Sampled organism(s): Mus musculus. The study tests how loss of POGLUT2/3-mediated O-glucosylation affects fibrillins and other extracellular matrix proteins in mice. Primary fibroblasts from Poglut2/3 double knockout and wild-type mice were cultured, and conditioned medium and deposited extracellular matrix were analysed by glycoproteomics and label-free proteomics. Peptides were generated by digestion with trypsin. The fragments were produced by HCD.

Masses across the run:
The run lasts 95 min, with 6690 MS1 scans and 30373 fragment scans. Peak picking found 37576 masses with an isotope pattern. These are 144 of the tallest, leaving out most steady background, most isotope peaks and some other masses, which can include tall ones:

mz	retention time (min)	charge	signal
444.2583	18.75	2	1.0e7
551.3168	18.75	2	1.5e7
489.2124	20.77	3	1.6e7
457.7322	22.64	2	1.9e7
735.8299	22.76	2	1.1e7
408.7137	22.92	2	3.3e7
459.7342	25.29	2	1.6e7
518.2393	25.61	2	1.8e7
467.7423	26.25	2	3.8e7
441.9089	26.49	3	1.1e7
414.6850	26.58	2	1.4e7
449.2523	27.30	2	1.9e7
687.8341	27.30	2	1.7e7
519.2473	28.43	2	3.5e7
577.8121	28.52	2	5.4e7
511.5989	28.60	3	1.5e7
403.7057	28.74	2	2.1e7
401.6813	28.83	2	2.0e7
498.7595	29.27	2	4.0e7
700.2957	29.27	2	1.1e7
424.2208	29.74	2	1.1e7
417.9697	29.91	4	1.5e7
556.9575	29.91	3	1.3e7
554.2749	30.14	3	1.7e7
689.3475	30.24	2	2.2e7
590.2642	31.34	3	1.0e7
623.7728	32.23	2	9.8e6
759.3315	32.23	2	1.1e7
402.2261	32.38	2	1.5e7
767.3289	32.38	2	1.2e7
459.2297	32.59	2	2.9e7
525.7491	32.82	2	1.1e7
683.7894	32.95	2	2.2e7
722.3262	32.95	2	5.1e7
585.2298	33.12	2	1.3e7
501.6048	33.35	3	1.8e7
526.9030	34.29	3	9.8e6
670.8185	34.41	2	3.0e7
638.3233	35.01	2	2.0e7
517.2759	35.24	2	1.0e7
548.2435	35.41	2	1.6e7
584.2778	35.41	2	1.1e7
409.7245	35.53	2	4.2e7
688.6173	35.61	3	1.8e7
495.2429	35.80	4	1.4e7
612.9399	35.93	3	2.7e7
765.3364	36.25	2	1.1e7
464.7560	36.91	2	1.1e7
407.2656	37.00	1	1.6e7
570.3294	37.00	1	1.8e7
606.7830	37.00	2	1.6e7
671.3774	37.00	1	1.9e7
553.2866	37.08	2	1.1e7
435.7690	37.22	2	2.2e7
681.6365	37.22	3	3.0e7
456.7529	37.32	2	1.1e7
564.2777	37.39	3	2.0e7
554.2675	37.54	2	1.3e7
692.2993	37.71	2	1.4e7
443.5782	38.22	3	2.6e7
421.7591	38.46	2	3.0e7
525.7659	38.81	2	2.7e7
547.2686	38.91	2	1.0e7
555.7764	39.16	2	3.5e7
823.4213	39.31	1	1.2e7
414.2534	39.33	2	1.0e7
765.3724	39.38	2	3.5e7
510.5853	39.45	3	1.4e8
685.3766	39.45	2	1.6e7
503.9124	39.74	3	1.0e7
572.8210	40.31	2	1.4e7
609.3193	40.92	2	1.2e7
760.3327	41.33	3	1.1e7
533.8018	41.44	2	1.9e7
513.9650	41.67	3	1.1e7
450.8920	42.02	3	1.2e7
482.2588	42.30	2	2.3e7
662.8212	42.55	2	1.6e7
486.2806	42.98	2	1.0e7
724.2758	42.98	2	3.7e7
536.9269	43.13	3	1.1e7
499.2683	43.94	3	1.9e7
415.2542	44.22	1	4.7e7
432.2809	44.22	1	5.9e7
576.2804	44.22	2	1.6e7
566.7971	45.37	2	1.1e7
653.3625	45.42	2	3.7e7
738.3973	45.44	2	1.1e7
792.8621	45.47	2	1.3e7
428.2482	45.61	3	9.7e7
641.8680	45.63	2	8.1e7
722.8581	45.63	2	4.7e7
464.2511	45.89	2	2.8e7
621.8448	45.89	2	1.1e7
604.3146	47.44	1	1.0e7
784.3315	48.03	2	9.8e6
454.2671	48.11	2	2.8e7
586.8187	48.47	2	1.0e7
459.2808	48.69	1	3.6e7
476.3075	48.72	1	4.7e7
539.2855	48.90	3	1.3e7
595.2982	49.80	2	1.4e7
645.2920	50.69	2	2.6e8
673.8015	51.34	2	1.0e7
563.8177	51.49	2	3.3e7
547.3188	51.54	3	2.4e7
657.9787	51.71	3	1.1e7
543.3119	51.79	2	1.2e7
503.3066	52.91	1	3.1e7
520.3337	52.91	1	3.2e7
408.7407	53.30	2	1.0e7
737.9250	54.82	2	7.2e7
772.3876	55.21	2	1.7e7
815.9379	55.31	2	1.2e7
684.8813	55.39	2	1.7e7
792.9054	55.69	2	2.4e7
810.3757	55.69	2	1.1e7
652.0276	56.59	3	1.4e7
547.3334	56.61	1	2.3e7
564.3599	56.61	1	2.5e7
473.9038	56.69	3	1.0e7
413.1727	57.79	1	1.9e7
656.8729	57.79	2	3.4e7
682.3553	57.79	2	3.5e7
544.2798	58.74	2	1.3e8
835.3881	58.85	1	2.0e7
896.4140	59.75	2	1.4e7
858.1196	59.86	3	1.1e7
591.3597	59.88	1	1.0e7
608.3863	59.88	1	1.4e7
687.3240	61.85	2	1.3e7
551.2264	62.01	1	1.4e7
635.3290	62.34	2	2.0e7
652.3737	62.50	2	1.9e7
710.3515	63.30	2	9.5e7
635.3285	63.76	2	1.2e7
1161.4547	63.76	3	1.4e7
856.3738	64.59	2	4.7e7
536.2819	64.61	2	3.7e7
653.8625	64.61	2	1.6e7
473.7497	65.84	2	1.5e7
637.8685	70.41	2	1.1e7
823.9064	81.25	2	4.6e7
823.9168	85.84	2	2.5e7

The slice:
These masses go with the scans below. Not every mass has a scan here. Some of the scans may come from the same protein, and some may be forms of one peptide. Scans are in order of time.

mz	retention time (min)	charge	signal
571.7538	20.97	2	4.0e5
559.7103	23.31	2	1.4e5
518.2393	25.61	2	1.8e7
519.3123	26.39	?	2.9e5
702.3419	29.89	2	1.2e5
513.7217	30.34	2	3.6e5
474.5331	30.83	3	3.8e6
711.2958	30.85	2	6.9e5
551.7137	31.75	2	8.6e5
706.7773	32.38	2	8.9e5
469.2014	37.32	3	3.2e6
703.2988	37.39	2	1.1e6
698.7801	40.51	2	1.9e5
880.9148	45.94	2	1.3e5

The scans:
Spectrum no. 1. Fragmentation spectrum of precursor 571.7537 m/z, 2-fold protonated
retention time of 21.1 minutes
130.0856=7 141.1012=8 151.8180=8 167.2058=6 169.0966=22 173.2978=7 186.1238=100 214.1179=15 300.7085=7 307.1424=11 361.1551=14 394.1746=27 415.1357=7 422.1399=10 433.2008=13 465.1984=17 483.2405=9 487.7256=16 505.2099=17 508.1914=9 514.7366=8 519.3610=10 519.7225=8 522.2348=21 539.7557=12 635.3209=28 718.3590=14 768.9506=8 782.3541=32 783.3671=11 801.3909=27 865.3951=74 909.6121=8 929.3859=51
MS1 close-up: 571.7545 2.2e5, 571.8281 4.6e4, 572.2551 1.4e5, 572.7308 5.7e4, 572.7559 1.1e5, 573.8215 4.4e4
Peak identities: y2 +C[Carbamidomethyl]K (307.1424); y3 +S (394.1746); y4 +Q (522.2348); y5 +I (635.3209); y6 +M[Oxidation] (782.3541); y7 +M[Oxidation] (929.3859); y7(2+) (465.1984); y8(2+) +V (514.7366); b2 +NV (214.1179); b3 +M[Oxidation] (361.1551); b4 +M[Oxidation] (508.1914); y1-NH3 (130.0856); y4-NH3 (505.2099); y6-CH4SO (718.3590); y7-CH4SO (865.3951); y7-CH4SO(2+) (433.2008); a2 (186.1238); prec-CH4SO(2+) (539.7557)
Candidate: NVM[Oxidation]M[Oxidation]IQSC[Carbamidomethyl]K
Conf.: high
From: CCN family member 1 (Ccn1, P18406)

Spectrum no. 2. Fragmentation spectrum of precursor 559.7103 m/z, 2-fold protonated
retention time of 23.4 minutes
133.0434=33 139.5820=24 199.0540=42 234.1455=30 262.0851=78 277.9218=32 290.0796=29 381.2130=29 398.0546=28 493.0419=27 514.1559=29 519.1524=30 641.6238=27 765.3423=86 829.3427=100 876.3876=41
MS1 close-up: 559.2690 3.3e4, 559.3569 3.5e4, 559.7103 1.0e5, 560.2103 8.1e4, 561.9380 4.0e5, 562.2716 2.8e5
Peak identities: y2 +SK (234.1455); y3 +F (381.2130); y7 (829.3427); b2 +C[Carbamidomethyl]E (290.0796); y7-CH4SO (765.3423); a1 (133.0434); a2 (262.0851)
Candidate: C[Carbamidomethyl]EDGEM[Oxidation]FSK
Conf.: fairly high
From: CCN family member 1 (Ccn1, P18406)

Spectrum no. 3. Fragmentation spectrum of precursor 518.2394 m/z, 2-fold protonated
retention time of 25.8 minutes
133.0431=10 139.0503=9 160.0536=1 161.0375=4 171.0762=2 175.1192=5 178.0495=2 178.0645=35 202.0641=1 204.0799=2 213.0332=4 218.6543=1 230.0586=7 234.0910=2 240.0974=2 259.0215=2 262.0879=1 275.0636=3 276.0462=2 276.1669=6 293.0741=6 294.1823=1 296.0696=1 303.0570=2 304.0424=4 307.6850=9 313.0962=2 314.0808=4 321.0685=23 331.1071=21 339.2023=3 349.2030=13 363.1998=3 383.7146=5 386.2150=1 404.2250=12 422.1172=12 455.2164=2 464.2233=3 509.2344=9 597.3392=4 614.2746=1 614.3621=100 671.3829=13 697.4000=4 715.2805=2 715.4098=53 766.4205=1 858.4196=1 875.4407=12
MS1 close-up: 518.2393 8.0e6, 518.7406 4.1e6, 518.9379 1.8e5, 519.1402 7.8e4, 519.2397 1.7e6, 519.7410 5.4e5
Peak identities: y1 +R (175.1192); y2 +T (276.1669); y3 +Q (404.2250); y5 +PL (614.3621); y5(2+) (307.6850); y6 +T (715.4098); y7 +C[Carbamidomethyl] (875.4407); b2 +C[Carbamidomethyl]C[Carbamidomethyl] (321.0685); b3 +T (422.1172); y3-H2O (386.2150); y5-NH3 (597.3392); y6-H2O (697.4000); y6-H2O(2+) (349.2030); y7-NH3 (858.4196); b2-H2O (303.0570); a1 (133.0431); a2 (293.0741); prec-H2O(2+) (509.2344); C[Carbamidomethyl]T-CO internal (234.0910); C[Carbamidomethyl]T internal (262.0879); PLQ internal (339.2023)
Candidate: C[Carbamidomethyl]C[Carbamidomethyl]TPLQTR
Conf.: high
From: CCN family member 1 (Ccn1, P18406)

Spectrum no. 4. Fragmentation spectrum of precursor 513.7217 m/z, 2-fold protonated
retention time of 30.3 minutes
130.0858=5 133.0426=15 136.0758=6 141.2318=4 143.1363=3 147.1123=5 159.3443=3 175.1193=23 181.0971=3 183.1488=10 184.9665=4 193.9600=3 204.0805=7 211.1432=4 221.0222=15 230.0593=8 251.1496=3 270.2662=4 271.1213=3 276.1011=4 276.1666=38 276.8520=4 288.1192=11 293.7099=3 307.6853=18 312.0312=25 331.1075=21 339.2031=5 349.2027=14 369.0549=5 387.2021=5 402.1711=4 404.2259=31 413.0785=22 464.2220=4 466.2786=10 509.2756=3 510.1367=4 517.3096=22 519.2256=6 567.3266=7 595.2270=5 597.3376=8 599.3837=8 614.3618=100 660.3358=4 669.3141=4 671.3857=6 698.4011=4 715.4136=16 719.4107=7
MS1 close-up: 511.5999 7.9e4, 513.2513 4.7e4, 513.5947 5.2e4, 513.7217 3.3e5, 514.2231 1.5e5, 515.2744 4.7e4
Compared with scan 3, the neutral mass is about 9.04 Da lighter. Shared peaks include scan 3's y1, y2, y3, y5, y5(2+) and y6. Shifted by that mass: scan 3's b2 to 312.0312, b3 to 413.0785.
Peak identities: y1 +R (175.1193); y2 +T (276.1666); y3 +Q (404.2259); y4 +L (517.3096); y5 +P (614.3618); y5(2+) (307.6853); y6 +T (715.4136); b2 +C[Trioxidation]C[Carbamidomethyl] (312.0312); b3 +T (413.0785); b4 +P (510.1367); y3-NH3 (387.2021); y5-NH3 (597.3376); y6-H2O(2+) (349.2027); PL-CO internal (183.1488); PL internal (211.1432); PLQ internal (339.2031); immonium C(cam) (133.0426)
Candidate: C[Trioxidation]C[Carbamidomethyl]TPLQTR
Conf.: fairly high
From: CCN family member 1 (Ccn1, P18406)

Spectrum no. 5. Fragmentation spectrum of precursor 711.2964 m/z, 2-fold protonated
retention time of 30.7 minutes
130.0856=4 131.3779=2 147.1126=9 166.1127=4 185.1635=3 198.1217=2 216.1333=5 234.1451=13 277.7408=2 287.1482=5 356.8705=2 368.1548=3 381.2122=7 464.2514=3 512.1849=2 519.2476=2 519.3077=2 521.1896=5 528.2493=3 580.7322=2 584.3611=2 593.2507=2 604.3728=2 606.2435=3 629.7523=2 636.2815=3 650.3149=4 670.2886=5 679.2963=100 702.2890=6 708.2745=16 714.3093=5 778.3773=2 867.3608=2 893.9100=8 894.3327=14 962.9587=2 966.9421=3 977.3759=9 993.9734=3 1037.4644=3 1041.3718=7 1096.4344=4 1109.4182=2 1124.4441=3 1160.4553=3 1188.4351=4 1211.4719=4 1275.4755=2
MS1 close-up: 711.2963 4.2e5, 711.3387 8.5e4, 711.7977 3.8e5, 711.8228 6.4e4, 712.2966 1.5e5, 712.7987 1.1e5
Compared with scan 2, this peptide measures about 303.17 Da heavier. Shared peaks include scan 2's y2 and y3. Moved by the same mass: scan 2's b2 to 593.2507 (b4 here).
Peak identities: y1 +K (147.1126); y2 +S (234.1451); y3 +F (381.2122); y4 +M[Oxidation] (528.2493); y6 +GE (714.3093); b4 (593.2507); b5 +D (708.2745); b7 +GE (894.3327); b8 +M[Oxidation] (1041.3718); b8(2+) (521.1896); b9 +F (1188.4351); b10 +S (1275.4755); y1-NH3 (130.0856); y2-H2O (216.1333); y4-CH4SO (464.2514); y6-CH4SO (650.3149); b2-NH3 (287.1482); b8-CH4SO (977.3759); b8-H2O(2+) (512.1849); b9-CH4SO (1124.4441); b10-CH4SO (1211.4719); prec-CH4SO(2+) (679.2963); prec-H2O(2+) (702.2890)
Candidate: FRC[Carbamidomethyl]EDGEM[Oxidation]FSK
Conf.: high
From: CCN family member 1 (Ccn1, P18406)

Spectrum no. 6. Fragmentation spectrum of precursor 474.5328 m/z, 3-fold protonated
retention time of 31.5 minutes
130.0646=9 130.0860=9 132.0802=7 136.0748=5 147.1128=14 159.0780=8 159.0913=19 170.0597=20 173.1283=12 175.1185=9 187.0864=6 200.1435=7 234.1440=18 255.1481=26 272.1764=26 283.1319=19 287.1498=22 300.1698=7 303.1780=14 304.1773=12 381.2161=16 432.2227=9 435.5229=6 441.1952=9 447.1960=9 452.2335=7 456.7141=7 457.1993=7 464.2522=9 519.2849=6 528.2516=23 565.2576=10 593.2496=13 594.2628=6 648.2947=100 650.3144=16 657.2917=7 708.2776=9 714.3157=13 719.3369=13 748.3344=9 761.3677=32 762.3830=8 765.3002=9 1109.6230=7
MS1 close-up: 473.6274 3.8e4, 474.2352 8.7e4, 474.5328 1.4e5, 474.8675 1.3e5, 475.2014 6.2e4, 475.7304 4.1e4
The same neutral mass as scan 5, in a different charge state. The peaks in common include scan 5's b4, b5, y1, y2, y3, y4 and y6.
Peak identities: y1 +K (147.1128); y2 +S (234.1440); y3 +F (381.2161); y4 +M[Oxidation] (528.2516); y5 +E (657.2917); y6 +G (714.3157); b2 +FR (304.1773); b4 +C[Carbamidomethyl]E (593.2496); b5 +D (708.2776); b6 +G (765.3002); y1-NH3 (130.0860); y4-CH4SO (464.2522); y6-CH4SO (650.3144); b2-NH3 (287.1498); a4 (565.2576)
Candidate: FRC[Carbamidomethyl]EDGEM[Oxidation]FSK
Conf.: high
From: CCN family member 1 (Ccn1, P18406)

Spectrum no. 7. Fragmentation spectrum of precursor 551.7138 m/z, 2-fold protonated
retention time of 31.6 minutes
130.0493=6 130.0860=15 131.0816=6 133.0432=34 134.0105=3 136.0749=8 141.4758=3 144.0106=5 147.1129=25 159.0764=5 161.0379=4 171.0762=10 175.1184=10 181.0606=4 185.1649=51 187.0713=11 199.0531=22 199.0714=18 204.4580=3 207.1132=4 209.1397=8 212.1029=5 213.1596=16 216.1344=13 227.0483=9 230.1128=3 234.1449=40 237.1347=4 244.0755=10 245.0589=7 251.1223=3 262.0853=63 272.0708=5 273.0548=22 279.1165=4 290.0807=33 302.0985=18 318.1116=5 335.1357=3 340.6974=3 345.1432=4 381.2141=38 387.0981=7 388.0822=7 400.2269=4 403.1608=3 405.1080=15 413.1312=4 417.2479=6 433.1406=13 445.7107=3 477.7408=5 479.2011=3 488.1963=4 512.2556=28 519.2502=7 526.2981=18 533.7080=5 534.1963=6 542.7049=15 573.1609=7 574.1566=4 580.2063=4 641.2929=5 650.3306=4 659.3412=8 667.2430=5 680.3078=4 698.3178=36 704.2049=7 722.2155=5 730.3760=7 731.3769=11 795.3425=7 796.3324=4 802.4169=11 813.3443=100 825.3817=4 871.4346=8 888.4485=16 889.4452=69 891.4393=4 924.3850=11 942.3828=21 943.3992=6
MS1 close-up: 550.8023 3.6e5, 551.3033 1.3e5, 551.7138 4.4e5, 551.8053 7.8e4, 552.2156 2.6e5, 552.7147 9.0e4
Against scan 2, the neutral mass is about 15.99 Da lighter. Shared peaks include that scan's b2, y2 and y3. Moved by the same mass: scan 2's y7 to 813.3443.
Peak identities: y1 +K (147.1129); y2 +S (234.1449); y3 +F (381.2141); y4 +M (512.2556); y5 +E (641.2929); y6 +G (698.3178); y7 +D (813.3443); y8 +E (942.3828); b2 +C[Carbamidomethyl]E (290.0807); b3 +D (405.1080); b6 +GEM (722.2155); y1-NH3 (130.0860); y2-H2O (216.1344); y6-H2O (680.3078); y8-H2O (924.3850); b2-H2O (272.0708); b3-H2O (387.0981); b5-H2O (573.1609); b6-H2O (704.2049); a1 (133.0432); a2 (262.0853); prec-H2O(2+) (542.7049); GE-CO internal (159.0764); GE internal (187.0713); MF-CO internal (251.1223); MF internal (279.1165); EDG internal (302.0985); GEM internal (318.1116); DGEM internal (433.1406)
Candidate: C[Carbamidomethyl]EDGEMFSK
Conf.: high
From: CCN family member 1 (Ccn1, P18406)

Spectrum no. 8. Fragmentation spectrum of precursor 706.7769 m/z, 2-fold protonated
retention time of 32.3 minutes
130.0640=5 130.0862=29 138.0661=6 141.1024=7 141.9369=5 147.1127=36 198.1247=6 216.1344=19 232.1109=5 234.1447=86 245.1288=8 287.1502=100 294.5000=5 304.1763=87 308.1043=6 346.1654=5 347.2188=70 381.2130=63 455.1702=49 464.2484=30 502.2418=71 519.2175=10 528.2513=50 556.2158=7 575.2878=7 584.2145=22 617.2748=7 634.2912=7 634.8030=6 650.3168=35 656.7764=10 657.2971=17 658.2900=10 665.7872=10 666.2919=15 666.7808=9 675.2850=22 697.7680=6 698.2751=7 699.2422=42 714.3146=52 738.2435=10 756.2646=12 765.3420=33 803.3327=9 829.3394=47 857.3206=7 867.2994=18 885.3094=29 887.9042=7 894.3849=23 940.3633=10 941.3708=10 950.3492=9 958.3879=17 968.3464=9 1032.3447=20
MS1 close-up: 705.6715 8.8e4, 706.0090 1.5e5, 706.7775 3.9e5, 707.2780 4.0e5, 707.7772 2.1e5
Compared with scan 6, this peptide measures about 9.04 Da lighter. Recurring here: scan 6's b2, y1, y2, y3, y4, y5 and y6. Moved by the same mass: that scan's b4 to 584.2145, b5 to 699.2422, b6 to 756.2646.
Peak identities: y1 +K (147.1127); y2 +S (234.1447); y3 +F (381.2130); y4 +M[Oxidation] (528.2513); y5 +E (657.2971); y6 +G (714.3146); y7 +D (829.3394); y8 +E (958.3879); b2 +FR (304.1763); b3 +C[Trioxidation] (455.1702); b4 +E (584.2145); b5 +D (699.2422); b6 +G (756.2646); b7 +E (885.3094); b8 +M[Oxidation] (1032.3447); y1-NH3 (130.0862); y2-H2O (216.1344); y4-CH4SO (464.2484); y6-CH4SO (650.3168); y7-CH4SO (765.3420); y8-CH4SO (894.3849); y8-H2O (940.3633); y8-NH3 (941.3708); b2-NH3 (287.1502); b6-H2O (738.2435); b7-H2O (867.2994); b8-CH4SO (968.3464); a4 (556.2158); prec-H2O(2+) (697.7680); prec-NH3(2+) (698.2751); RC[Trioxidation] internal (308.1043)
Candidate: FRC[Trioxidation]EDGEM[Oxidation]FSK
Conf.: fairly high
From: CCN family member 1 (Ccn1, P18406)

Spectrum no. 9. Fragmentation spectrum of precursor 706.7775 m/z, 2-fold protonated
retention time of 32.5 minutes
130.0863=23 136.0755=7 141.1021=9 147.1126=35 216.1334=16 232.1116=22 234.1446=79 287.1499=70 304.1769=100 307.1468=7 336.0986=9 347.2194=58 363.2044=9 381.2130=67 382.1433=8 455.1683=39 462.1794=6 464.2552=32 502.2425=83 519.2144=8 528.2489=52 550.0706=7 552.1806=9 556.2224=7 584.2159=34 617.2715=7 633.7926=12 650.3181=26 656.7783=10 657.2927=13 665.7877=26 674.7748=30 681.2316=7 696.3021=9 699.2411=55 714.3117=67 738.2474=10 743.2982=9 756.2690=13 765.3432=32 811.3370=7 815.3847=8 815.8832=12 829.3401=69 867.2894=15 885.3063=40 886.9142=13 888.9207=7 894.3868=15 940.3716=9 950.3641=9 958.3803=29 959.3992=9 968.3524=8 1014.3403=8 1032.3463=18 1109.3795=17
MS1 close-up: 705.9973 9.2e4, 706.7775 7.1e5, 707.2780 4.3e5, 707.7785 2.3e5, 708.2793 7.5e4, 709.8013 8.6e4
The same precursor as scan 8 and at about the same time. Recurring here: that scan's y1, y2, y3, y4, y5, y6, y7 and y8.
Peak identities: y1 +K (147.1126); y2 +S (234.1446); y3 +F (381.2130); y4 +M[Oxidation] (528.2489); y5 +E (657.2927); y6 +G (714.3117); y7 +D (829.3401); y8 +E (958.3803); y9 +C[Trioxidation] (1109.3795); b2 +FR (304.1769); b3 +C[Trioxidation] (455.1683); b4 +E (584.2159); b5 +D (699.2411); b6 +G (756.2690); b7 +E (885.3063); b8 +M[Oxidation] (1032.3463); y1-NH3 (130.0863); y2-H2O (216.1334); y3-H2O (363.2044); y6-CH4SO (650.3181); y6-H2O (696.3021); y7-CH4SO (765.3432); y7-H2O (811.3370); y8-CH4SO (894.3868); y8-H2O (940.3716); b2-NH3 (287.1499); b5-H2O (681.2316); b6-H2O (738.2474); b7-H2O (867.2894); b8-H2O (1014.3403); a4 (556.2224); prec-CH4SO(2+) (674.7748); M[Oxidation]FS internal (382.1433)
Candidate: FRC[Trioxidation]EDGEM[Oxidation]FSK
Conf.: fairly high
From: CCN family member 1 (Ccn1, P18406)

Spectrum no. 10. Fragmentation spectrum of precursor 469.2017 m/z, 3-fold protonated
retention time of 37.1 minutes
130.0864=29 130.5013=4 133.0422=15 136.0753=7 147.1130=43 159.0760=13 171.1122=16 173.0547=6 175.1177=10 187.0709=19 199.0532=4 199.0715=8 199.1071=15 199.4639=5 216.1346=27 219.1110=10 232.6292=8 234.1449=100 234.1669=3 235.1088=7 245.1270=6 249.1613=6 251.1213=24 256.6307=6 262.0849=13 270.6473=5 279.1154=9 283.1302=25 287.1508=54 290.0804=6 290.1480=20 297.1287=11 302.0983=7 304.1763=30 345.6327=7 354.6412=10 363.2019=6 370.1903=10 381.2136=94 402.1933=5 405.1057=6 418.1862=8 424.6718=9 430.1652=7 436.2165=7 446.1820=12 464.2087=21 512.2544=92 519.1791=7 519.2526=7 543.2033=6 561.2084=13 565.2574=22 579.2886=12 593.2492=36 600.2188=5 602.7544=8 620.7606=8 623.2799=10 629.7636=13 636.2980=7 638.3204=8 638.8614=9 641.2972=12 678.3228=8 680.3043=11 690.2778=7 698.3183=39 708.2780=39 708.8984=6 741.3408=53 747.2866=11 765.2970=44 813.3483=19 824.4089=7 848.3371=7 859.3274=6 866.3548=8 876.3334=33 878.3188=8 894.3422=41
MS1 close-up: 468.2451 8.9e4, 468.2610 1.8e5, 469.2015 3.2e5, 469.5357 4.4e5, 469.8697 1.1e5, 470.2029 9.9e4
Compared with scan 6, this peptide measures about 15.99 Da lighter. Shared peaks include that scan's b2, b4, b5, b6, y1, y2 and y3. Shifted by that mass: that scan's y4 to 512.2544, y5 to 641.2972, y6 to 698.3183.
Peak identities: y1 +K (147.1130); y2 +S (234.1449); y3 +F (381.2136); y4 +M (512.2544); y4(2+) (256.6307); y5 +E (641.2972); y6 +G (698.3183); y7 +D (813.3483); y10(2+) +RC[Carbamidomethyl]E (629.7636); b2 +FR (304.1763); b3 +C[Carbamidomethyl] (464.2087); b4 +E (593.2492); b4(2+) (297.1287); b5 +D (708.2780); b5(2+) (354.6412); b6 +G (765.2970); b7 +E (894.3422); y1-NH3 (130.0864); y2-H2O (216.1346); y3-H2O (363.2019); y5-H2O (623.2799); y6-H2O (680.3043); y9-NH3(2+) (543.2033); y10-H2O(2+) (620.7606); b2-NH3 (287.1508); b6-H2O (747.2866); b7-H2O (876.3334); a3 (436.2165); a4 (565.2574); GE-CO internal (159.0760); DG internal (173.0547); GE internal (187.0709); FS internal (235.1088); MF-CO internal (251.1213); C[Carbamidomethyl]E-CO internal (262.0849); MF internal (279.1154); C[Carbamidomethyl]E internal (290.0804); EDG internal (302.0983); C[Carbamidomethyl]ED internal (405.1057); RC[Carbamidomethyl]E internal (446.1820); RC[Carbamidomethyl]ED internal (561.2084); immonium C(cam) (133.0422)
Candidate: FRC[Carbamidomethyl]EDGEMFSK
Conf.: high
From: CCN family member 1 (Ccn1, P18406)

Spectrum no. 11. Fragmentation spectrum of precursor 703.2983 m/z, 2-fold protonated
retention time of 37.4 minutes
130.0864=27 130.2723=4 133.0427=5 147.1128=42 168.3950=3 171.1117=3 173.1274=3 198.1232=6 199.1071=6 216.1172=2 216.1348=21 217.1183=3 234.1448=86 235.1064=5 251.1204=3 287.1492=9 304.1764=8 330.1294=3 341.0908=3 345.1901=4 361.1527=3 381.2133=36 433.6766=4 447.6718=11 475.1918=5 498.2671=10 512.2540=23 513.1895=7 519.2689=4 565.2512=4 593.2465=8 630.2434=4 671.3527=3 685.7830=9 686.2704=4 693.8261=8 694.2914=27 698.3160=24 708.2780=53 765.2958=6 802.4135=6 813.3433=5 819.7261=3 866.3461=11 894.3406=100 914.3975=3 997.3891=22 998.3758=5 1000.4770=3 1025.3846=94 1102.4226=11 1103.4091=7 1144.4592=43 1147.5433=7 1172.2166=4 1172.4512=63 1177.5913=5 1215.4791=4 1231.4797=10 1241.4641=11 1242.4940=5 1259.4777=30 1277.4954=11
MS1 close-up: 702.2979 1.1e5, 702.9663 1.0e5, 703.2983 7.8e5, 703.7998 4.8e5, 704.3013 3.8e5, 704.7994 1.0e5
The same neutral mass as scan 10, at another charge and at about the same time. Recurring here: scan 10's b6, b7, y1, y2, y3, y4, y6 and y7.
Peak identities: y1 +K (147.1128); y2 +S (234.1448); y3 +F (381.2133); y4 +M (512.2540); y6 +GE (698.3160); y7 +D (813.3433); y9 +C[Carbamidomethyl]E (1102.4226); b2 +FR (304.1764); b4 +C[Carbamidomethyl]E (593.2465); b5 +D (708.2780); b6 +G (765.2958); b7 +E (894.3406); b7(2+) (447.6718); b8 +M (1025.3846); b8(2+) (513.1895); b9 +F (1172.4512); b10 +S (1259.4777); b10(2+) (630.2434); y1-NH3 (130.0864); y2-H2O (216.1348); y2-NH3 (217.1183); b2-NH3 (287.1492); b10-H2O (1241.4641); a4 (565.2512); a7 (866.3461); a8 (997.3891); a9 (1144.4592); a10 (1231.4797); prec-H2O(2+) (694.2914); FS internal (235.1064); immonium C(cam) (133.0427)
Candidate: FRC[Carbamidomethyl]EDGEMFSK
Conf.: high
From: CCN family member 1 (Ccn1, P18406)

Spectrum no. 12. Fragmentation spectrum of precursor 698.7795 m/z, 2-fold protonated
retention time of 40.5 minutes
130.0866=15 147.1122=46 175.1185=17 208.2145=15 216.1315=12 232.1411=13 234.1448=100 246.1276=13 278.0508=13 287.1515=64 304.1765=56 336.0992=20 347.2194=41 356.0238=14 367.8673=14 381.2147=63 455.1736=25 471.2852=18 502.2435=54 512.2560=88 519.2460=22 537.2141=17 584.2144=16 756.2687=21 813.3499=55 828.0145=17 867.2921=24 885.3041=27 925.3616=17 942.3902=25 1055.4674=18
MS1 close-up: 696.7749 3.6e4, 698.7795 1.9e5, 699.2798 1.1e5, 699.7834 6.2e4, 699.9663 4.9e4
Relative to scan 11, the neutral mass is about 9.04 Da lighter. The peaks in common include that scan's b2, y1, y2, y3, y4 and y7. Shifted by that mass: that scan's b4 to 584.2144, b6 to 756.2687, b7 to 885.3041.
Peak identities: y1 +K (147.1122); y2 +S (234.1448); y3 +F (381.2147); y4 +M (512.2560); y7 +DGE (813.3499); y8 +E (942.3902); b2 +FR (304.1765); b3 +C[Trioxidation] (455.1736); b4 +E (584.2144); b6 +DG (756.2687); b7 +E (885.3041); y1-NH3 (130.0866); y2-H2O (216.1315); y8-NH3 (925.3616); b2-NH3 (287.1515); b7-H2O (867.2921)
Candidate: FRC[Trioxidation]EDGEMFSK
Conf.: fairly high
From: CCN family member 1 (Ccn1, P18406)

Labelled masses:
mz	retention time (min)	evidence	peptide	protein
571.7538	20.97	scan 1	NVM[Oxidation]M[Oxidation]IQSC[Carbamidomethyl]K	Ccn1
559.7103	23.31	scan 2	C[Carbamidomethyl]EDGEM[Oxidation]FSK	Ccn1
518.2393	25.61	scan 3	C[Carbamidomethyl]C[Carbamidomethyl]TPLQTR	Ccn1
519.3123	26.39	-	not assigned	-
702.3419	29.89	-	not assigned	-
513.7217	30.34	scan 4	C[Trioxidation]C[Carbamidomethyl]TPLQTR	Ccn1
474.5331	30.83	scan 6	FRC[Carbamidomethyl]EDGEM[Oxidation]FSK	Ccn1
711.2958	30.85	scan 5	FRC[Carbamidomethyl]EDGEM[Oxidation]FSK	Ccn1
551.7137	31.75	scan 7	C[Carbamidomethyl]EDGEMFSK	Ccn1
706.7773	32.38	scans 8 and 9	FRC[Trioxidation]EDGEM[Oxidation]FSK	Ccn1
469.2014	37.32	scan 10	FRC[Carbamidomethyl]EDGEMFSK	Ccn1
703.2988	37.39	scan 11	FRC[Carbamidomethyl]EDGEMFSK	Ccn1
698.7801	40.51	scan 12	FRC[Trioxidation]EDGEMFSK	Ccn1
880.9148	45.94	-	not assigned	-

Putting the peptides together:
- Scans 1, 2, 3, 4, 5, 6, 7, 8, 9, 10, 11 and 12: 4 peptides of CCN family member 1 (Ccn1, P18406). These scans cover residues 320-327 and 333-352 of its 379 residues.